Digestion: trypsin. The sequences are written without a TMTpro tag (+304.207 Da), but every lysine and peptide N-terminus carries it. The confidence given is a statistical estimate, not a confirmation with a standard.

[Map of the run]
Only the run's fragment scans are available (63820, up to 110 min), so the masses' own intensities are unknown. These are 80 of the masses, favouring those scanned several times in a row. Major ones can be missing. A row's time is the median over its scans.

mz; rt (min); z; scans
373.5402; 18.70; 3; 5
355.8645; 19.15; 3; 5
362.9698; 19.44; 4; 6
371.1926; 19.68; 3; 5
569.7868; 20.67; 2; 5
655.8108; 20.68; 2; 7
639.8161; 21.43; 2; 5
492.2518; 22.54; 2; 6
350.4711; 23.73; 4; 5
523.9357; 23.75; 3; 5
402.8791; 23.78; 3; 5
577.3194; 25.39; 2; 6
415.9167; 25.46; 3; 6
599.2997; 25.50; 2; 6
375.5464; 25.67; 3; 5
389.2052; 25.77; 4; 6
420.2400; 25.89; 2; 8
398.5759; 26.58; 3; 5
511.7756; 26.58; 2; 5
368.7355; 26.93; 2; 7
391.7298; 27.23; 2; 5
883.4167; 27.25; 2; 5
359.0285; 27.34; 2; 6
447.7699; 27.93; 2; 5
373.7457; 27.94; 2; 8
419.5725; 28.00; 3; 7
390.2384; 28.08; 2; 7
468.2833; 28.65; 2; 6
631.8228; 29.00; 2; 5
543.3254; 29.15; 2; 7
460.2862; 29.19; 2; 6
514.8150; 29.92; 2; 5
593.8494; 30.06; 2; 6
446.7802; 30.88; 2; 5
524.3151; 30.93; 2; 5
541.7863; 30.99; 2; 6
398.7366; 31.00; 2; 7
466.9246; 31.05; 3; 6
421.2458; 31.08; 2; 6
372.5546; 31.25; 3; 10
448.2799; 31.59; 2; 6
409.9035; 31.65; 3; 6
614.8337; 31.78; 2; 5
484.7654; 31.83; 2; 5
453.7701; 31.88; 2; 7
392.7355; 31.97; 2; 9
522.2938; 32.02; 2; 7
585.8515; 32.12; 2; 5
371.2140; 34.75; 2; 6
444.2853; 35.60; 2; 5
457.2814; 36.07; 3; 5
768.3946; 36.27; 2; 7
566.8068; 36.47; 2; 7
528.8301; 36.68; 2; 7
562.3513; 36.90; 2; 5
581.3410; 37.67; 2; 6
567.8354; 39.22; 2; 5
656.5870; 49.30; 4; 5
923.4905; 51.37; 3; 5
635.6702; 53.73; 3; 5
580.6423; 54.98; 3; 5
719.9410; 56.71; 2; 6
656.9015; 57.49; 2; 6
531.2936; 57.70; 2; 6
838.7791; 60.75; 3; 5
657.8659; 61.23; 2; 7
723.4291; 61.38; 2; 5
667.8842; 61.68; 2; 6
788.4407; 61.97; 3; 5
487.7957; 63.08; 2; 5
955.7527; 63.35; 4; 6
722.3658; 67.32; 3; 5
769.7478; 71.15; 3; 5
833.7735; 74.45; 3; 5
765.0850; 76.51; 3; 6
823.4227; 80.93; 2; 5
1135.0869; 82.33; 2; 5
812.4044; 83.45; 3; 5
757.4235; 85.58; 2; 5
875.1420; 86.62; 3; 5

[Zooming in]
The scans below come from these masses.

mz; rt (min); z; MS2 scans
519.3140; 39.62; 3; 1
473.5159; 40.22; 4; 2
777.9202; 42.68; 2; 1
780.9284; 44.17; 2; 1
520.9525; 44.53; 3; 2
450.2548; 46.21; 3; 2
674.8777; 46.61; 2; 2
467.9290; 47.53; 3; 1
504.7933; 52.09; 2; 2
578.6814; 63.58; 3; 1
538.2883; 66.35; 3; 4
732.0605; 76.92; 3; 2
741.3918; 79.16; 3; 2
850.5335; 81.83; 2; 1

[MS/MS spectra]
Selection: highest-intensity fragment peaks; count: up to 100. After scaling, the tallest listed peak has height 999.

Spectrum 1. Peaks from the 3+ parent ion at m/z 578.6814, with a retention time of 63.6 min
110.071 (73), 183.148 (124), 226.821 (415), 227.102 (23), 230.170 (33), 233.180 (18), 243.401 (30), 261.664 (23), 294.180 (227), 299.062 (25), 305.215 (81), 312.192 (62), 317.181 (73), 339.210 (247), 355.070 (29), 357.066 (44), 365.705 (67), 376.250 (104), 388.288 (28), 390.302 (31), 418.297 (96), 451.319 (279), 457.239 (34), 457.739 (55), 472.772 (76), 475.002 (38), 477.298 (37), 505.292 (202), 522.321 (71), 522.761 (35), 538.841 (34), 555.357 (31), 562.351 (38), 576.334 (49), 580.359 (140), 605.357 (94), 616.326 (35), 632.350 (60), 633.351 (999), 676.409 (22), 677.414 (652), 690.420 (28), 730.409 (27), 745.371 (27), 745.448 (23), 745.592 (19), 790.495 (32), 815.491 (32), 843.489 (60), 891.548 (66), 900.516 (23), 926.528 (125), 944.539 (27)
First choice: AEQPITLPEK 99%
Identified fragments: int. PE 227.102, int. PIT-H2O 294.180, intact tag 305.215, int. PIT 312.192, y3^2+ 339.210, b1 376.250, y1 451.319, a2 477.298, b2 505.292, y2-H2O 562.351, y2 580.359, a3 605.357, b3-NH3 616.326, b3 633.351, y3 677.414, b4 730.409, y4 790.495, a5 815.491, b5 843.489, y5 891.548, b6-H2O 926.528, b6 944.539

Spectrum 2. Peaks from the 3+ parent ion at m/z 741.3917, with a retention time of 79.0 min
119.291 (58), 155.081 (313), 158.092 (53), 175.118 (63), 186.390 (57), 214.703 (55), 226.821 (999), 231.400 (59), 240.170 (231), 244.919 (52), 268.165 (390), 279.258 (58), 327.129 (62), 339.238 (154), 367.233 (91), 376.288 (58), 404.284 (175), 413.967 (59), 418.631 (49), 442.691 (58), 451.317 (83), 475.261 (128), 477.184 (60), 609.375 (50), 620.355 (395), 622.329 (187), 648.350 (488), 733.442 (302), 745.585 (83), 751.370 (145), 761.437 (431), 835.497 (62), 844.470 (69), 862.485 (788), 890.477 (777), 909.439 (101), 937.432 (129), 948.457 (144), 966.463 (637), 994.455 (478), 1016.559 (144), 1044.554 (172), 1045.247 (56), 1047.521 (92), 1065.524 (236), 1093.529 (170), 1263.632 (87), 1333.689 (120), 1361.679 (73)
First choice: VTDIEPGLVGGT(fo)EFSNVR 45%; VT(fo)DIEPGLVGGTEFSNVR 30%; another sequence or form 25%
The peaks do not settle the modification site.
Identified fragments (first sequence): y1-NH3 158.092, y1 175.118, int. PGL 268.165, int. PGLV 367.233, a1 376.288, b1 404.284, y4 475.261, b3 620.355, y5 622.329, b4 733.442, y6 751.370, b5-H2O 844.470, b5 862.485, y8 937.432, y9 994.455, b7 1016.559, y10 1093.529, y12 1263.632

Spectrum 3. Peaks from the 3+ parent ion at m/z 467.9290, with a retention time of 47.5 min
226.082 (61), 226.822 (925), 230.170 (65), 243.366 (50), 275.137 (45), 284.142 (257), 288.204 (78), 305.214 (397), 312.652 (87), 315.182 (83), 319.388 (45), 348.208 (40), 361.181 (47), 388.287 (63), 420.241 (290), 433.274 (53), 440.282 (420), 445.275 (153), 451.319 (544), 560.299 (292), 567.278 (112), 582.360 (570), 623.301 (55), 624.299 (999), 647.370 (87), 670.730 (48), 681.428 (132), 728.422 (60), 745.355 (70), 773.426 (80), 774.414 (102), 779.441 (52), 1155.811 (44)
First choice: DM(ox)GPVMK 99%
Identified fragments: intact tag 305.214, b1 420.241, y1 451.319, b3-CH4SO 560.299, b2 567.278, y2 582.360, b3 624.299, y3 681.428

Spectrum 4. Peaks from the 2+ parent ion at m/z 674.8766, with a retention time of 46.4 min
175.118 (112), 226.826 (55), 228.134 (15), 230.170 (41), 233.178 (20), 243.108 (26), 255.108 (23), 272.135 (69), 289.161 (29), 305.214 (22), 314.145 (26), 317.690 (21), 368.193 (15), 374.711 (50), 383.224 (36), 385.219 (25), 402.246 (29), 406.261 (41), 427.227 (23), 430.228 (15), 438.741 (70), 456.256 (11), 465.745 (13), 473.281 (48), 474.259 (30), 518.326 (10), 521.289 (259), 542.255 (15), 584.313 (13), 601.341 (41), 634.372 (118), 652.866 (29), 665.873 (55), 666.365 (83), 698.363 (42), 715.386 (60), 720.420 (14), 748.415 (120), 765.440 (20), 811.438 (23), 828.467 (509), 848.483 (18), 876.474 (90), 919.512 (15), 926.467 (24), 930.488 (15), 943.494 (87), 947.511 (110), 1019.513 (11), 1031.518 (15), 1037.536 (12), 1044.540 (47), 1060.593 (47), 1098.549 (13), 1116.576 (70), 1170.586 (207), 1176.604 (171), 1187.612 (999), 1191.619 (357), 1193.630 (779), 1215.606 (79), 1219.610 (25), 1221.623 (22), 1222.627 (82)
First choice: TDINQALNR 99%
Identified fragments: y1 175.118, y2-NH3 272.135, y2 289.161, intact tag 305.214, int. NQA 314.145, y3-NH3 385.219, y3 402.246, b1 406.261, int. INQA 427.227, y4-NH3 456.256, y4 473.281, b2 521.289, y5-NH3 584.313, y5 601.341, b3 634.372, p-H2O^2+ 665.873, p-NH3^2+ 666.365, y6-NH3 698.363, y6 715.386, a4 720.420, b4 748.415, y7-NH3 811.438, y7 828.467, a5 848.483, b5 876.474, a6 919.512, y8-NH3 926.467, b6-NH3 930.488, y8 943.494, b6 947.511, b7 1060.593

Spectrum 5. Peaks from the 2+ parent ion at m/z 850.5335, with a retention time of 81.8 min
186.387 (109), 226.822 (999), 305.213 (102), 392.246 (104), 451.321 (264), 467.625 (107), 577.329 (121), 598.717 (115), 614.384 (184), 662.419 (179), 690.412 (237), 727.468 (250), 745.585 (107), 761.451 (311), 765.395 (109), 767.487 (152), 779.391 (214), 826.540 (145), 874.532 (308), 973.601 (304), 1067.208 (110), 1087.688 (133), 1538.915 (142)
First choice: SANIALVLYK 99%
Identified fragments: intact tag 305.213, b1 392.246, y1 451.321, b3 577.329, y2 614.384, a4 662.419, b4 690.412, y3 727.468, b5 761.451, y4 826.540, b6 874.532, b7 973.601

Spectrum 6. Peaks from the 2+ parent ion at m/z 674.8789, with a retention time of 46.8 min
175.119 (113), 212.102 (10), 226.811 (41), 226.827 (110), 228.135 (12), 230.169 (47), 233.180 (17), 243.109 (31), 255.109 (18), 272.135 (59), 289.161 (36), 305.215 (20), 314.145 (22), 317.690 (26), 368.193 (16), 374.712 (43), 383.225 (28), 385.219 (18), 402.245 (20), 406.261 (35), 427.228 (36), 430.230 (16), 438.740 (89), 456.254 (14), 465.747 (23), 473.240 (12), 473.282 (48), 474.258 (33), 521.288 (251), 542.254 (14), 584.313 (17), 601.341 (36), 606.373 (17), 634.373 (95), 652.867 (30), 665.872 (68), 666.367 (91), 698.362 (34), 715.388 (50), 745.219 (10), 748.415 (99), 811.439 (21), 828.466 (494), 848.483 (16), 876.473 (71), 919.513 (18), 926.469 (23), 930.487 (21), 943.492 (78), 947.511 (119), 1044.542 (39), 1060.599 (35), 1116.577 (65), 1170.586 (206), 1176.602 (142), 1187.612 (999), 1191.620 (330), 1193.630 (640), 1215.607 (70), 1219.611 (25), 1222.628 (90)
The same precursor as scan 4 and at about the same time. Recurring here: that scan's y1, y2, y3, y4, y5, y6, y7 and y8.
First choice: TDINQALNR 99%
Identified fragments: y1 175.119, y2-NH3 272.135, y2 289.161, intact tag 305.215, int. NQA 314.145, y3-NH3 385.219, y3 402.245, b1 406.261, int. INQA 427.228, y4-NH3 456.254, y4 473.282, b2 521.288, y5-NH3 584.313, y5 601.341, a3 606.373, b3 634.373, p-H2O^2+ 665.872, p-NH3^2+ 666.367, y6-NH3 698.362, y6 715.388, b4 748.415, y7-NH3 811.439, y7 828.466, a5 848.483, b5 876.473, a6 919.513, y8-NH3 926.469, b6-NH3 930.487, y8 943.492, b6 947.511, b7 1060.599

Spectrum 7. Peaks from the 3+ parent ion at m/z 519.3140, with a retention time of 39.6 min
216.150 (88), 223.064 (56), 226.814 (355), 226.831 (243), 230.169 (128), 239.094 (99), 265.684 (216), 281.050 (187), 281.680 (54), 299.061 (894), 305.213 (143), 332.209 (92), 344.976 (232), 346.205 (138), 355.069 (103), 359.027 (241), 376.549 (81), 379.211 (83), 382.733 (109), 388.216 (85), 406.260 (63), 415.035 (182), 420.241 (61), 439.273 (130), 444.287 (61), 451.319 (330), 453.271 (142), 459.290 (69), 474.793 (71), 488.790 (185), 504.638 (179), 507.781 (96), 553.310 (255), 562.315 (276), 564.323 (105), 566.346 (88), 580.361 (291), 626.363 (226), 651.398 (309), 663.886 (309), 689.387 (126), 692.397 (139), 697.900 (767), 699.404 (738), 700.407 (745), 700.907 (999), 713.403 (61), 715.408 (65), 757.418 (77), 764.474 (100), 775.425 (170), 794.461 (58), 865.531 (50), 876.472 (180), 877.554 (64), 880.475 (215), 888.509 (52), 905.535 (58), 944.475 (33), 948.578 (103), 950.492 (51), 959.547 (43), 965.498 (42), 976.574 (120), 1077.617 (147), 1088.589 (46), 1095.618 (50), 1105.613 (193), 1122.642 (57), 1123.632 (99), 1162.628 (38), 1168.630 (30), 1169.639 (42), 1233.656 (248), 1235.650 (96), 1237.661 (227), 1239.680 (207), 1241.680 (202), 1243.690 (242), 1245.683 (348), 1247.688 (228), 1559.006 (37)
First choice: RTETLAEK 99%
Identified fragments: intact tag 305.213, b3^2+ 346.205, b4-NH3^2+ 388.216, y1 451.319, b5^2+ 453.271, b6^2+ 488.790, b7^2+ 553.310, y2 580.361, y3 651.398, y4 764.474, b4-NH3 775.425, y5 865.531, b5-NH3 888.509, b5 905.535, a6 948.578, b6-NH3 959.547, b6 976.574, y7-H2O 1077.617, b7-NH3 1088.589, y7 1095.618, b7 1105.613

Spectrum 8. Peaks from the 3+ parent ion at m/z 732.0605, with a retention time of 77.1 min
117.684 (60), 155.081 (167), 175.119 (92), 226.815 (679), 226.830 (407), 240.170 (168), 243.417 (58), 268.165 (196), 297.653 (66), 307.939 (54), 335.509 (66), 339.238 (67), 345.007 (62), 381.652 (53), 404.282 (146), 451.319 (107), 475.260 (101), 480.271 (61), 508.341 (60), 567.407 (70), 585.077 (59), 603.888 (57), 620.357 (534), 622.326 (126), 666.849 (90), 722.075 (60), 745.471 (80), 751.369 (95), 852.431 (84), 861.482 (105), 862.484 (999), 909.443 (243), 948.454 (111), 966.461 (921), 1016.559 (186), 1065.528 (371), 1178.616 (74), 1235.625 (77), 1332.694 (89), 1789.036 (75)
First choice: VTDIEPGLVGGTEFSNVR 99%
Identified fragments: int. PG 155.081, y1 175.119, int. PGL 268.165, b1 404.282, y4 475.260, b3 620.357, y5 622.326, y13^2+ 666.849, y6 751.369, y7 852.431, b5 862.484, y8 909.443, y9-H2O 948.454, y9 966.461, b7 1016.559, y10 1065.528, y11 1178.616, y12 1235.625, y13 1332.694

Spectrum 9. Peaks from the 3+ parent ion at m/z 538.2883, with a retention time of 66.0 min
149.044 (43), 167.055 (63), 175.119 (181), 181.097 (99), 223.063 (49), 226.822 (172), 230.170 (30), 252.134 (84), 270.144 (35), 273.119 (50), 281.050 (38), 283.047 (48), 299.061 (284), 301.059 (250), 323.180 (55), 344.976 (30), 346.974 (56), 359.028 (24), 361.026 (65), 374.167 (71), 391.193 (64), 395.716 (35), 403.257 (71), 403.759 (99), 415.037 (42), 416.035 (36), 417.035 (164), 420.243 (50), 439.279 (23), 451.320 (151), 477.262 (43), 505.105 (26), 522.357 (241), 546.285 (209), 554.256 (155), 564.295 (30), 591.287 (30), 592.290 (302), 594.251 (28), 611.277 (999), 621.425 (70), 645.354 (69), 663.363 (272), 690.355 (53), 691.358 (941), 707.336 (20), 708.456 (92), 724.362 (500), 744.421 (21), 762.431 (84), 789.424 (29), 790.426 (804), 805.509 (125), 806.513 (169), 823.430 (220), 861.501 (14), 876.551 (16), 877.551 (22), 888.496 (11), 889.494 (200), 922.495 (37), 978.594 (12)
First choice: DGS(fo)VVVLGYTDR 80%; another sequence or form 20%
Identified fragments: y1 175.119, y2-NH3 273.119, y3-NH3 374.167, y3 391.193, b1 420.243, b2 477.262, y4 554.256, a3 564.295, b3 592.290, y5-NH3 594.251, y5 611.277, a4 663.363, b4 691.358, y6-NH3 707.336, y6 724.362, a5 762.431, b5 790.426, y7 823.430, a6 861.501, b6 889.494, y8 922.495

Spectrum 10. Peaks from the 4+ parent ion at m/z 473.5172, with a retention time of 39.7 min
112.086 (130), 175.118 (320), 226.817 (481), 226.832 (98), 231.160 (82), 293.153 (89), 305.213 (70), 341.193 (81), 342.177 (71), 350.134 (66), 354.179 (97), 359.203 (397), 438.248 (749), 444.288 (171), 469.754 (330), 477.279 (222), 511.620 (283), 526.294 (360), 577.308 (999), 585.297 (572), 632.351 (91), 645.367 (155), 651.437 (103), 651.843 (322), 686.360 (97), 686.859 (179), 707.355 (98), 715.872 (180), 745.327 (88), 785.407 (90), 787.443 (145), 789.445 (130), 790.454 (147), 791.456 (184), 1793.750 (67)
First choice: RQYGELVRPEPSR 99%
Identified fragments: immonium R-NH3 112.086, y1 175.118, b1^2+ 231.160, y5^2+ 293.153, intact tag 305.213, y3-H2O 341.193, y3-NH3 342.177, int. YGE 350.134, y3 359.203, b5^2+ 469.754, y8^2+ 477.279, b10^3+ 511.620, b6^2+ 526.294, y5 585.297, b8-NH3^2+ 645.367, y11^2+ 651.843, y12-NH3^2+ 707.355, y12^2+ 715.872

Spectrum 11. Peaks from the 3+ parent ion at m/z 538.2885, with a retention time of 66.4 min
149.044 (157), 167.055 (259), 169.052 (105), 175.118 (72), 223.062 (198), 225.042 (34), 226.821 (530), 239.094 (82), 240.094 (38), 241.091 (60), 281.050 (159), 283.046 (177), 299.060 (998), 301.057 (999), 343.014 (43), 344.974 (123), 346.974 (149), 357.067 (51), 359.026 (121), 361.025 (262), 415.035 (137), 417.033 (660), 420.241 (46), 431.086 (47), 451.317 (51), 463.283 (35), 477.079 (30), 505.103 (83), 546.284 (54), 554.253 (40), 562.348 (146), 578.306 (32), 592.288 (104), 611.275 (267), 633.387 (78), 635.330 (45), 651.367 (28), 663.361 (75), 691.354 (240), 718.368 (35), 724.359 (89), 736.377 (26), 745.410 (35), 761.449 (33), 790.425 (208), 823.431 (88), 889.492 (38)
First choice: DGS(fo)VVVLGYTDR 85%; another sequence or form 15%
Identified fragments: y1 175.118, b1 420.241, y4 554.253, b3 592.288, y5 611.275, a4 663.361, b4 691.354, y6 724.359, b5 790.425, y7 823.431, b6 889.492

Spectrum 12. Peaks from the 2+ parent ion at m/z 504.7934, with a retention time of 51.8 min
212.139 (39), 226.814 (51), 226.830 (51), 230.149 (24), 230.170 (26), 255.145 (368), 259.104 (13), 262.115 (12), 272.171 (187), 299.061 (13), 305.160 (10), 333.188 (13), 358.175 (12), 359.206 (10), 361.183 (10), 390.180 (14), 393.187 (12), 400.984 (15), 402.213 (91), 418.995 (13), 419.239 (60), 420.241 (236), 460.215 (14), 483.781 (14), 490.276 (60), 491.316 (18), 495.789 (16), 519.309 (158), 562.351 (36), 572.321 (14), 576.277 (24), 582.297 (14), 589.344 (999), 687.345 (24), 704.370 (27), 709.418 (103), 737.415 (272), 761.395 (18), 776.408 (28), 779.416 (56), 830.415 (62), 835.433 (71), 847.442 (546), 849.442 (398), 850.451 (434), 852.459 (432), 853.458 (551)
First choice: none found

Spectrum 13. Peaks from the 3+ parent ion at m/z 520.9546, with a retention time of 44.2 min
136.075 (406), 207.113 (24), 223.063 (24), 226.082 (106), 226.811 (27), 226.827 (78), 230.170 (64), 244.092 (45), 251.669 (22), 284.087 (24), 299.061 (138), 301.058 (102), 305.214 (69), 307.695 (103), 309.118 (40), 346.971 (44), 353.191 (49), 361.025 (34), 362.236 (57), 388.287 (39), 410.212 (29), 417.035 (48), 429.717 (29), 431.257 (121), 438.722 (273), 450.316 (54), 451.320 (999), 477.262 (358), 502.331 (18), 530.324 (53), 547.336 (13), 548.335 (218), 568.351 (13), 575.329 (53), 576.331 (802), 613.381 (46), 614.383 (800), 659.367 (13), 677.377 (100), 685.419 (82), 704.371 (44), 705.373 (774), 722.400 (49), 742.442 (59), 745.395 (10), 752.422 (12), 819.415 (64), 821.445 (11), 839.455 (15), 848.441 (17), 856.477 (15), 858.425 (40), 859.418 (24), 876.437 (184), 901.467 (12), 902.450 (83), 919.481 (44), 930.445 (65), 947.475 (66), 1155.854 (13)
First choice: GS(fo)VENGAYK 85%; another sequence or form 15%
Identified fragments: immonium Y 136.075, int. EN-H2O 226.082, int. EN 244.092, intact tag 305.214, y2^2+ 307.695, b1 362.236, y1 451.320, b2 477.262, a3 548.335, b3 576.331, y2 614.383, a4 677.377, y3 685.419, b4 705.373, y4 742.442, b5 819.415, y5-NH3 839.455, a6 848.441, y5 856.477, b6-H2O 858.425, b6-NH3 859.418, b6 876.437, a7 919.481, b7-NH3 930.445, b7 947.475

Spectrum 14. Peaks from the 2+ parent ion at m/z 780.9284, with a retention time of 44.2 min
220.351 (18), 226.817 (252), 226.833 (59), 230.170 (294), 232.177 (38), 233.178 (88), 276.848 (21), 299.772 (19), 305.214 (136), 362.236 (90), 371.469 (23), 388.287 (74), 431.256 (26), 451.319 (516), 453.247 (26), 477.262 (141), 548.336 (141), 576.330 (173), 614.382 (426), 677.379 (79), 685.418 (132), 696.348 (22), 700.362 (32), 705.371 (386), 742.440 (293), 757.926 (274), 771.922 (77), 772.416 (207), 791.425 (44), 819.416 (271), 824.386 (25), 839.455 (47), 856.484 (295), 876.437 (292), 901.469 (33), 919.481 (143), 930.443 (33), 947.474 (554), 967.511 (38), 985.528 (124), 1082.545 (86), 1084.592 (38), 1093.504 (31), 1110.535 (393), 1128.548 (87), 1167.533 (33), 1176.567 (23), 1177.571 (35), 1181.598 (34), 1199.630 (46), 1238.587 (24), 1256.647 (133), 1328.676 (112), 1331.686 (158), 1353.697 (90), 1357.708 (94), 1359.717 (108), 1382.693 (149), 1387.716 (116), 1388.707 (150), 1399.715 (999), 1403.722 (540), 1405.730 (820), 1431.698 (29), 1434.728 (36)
The same neutral mass as scan 13, at another charge and at about the same time. Recurring here: scan 13's b5, b6, b7, y1, y2, y3, y4 and y5.
First choice: GS(fo)VENGAYK 90%
Identified fragments: intact tag 305.214, b1 362.236, y1 451.319, b2 477.262, a3 548.336, b3 576.330, y2 614.382, a4 677.379, y3 685.418, b4 705.371, y4 742.440, p-H2O^2+ 771.922, p-NH3^2+ 772.416, a5 791.425, b5 819.416, y5-NH3 839.455, y5 856.484, b6 876.437, a7 919.481, b7-NH3 930.443, b7 947.474, y6-H2O 967.511, y6 985.528, a8 1082.545, y7 1084.592, b8-NH3 1093.504, b8 1110.535, y8 1199.630

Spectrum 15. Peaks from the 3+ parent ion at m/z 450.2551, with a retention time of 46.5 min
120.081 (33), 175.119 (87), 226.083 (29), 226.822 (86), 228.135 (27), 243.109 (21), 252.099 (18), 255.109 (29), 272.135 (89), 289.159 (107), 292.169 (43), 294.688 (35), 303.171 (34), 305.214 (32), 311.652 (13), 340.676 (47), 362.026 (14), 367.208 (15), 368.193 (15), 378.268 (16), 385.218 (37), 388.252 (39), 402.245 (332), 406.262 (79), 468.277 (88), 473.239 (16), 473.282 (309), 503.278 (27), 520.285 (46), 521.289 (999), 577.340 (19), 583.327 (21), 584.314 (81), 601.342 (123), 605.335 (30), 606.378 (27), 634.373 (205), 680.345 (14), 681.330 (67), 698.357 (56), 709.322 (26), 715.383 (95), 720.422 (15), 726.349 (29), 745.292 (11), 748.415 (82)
Same neutral mass as scan 6, in a different charge state and at about the same time. The peaks in common include that scan's b3, b4, y1, y2, y3, y4, y5 and y6.
First choice: TDINQALNR 99%
Identified fragments: y1 175.119, int. IN 228.135, int. NQ 243.109, y2-NH3 272.135, y2 289.159, intact tag 305.214, a1 378.268, y3-NH3 385.218, y3 402.245, b1 406.262, y4 473.282, b2-H2O 503.278, b2 521.289, y5-NH3 584.314, y5 601.342, a3 606.378, b3 634.373, y6-NH3 698.357, y6 715.383, a4 720.422, b4 748.415

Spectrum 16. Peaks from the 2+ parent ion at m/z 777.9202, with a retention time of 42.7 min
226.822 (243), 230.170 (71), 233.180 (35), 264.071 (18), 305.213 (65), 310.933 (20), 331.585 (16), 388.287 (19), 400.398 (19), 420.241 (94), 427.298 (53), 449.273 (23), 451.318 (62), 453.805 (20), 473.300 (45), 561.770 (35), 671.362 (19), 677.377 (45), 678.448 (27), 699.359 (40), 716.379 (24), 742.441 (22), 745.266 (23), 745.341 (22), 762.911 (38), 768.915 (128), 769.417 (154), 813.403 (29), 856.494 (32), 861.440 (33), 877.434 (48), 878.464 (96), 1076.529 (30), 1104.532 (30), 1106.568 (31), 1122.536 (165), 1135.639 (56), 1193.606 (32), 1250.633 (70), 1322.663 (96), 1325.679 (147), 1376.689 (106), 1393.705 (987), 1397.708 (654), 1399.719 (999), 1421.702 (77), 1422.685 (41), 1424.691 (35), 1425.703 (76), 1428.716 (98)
First choice: GSVENGAYK, carrying a sodium ion in place of a proton (+21.982 Da) at an undetermined site 35%; another sequence or form 65%
Identified fragments: intact tag 305.213, b2 449.273, y1 451.318, a4 671.362, b4 699.359, y4 742.441, p-H2O^2+ 768.915, p-NH3^2+ 769.417, b5 813.403, y5 856.494, a8 1076.529, b8 1104.532, y7 1106.568, y8 1193.606

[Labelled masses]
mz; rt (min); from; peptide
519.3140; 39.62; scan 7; RTETLAEK
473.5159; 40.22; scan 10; RQYGELVRPEPSR
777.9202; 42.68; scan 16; GSVENGAYK with a sodium ion in place of a proton (+21.982 Da) (unlocalised) (only a guess)
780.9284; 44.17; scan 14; GS(fo)VENGAYK
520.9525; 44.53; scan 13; GS(fo)VENGAYK
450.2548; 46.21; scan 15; TDINQALNR
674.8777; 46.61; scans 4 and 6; TDINQALNR
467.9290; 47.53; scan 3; DM(ox)GPVMK
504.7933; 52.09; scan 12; unknown
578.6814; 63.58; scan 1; AEQPITLPEK
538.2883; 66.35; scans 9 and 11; DGS(fo)VVVLGYTDR
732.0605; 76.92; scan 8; VTDIEPGLVGGTEFSNVR
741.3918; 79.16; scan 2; VTDIEPGLVGGT(fo)EFSNVR (only a guess)
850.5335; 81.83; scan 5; SANIALVLYK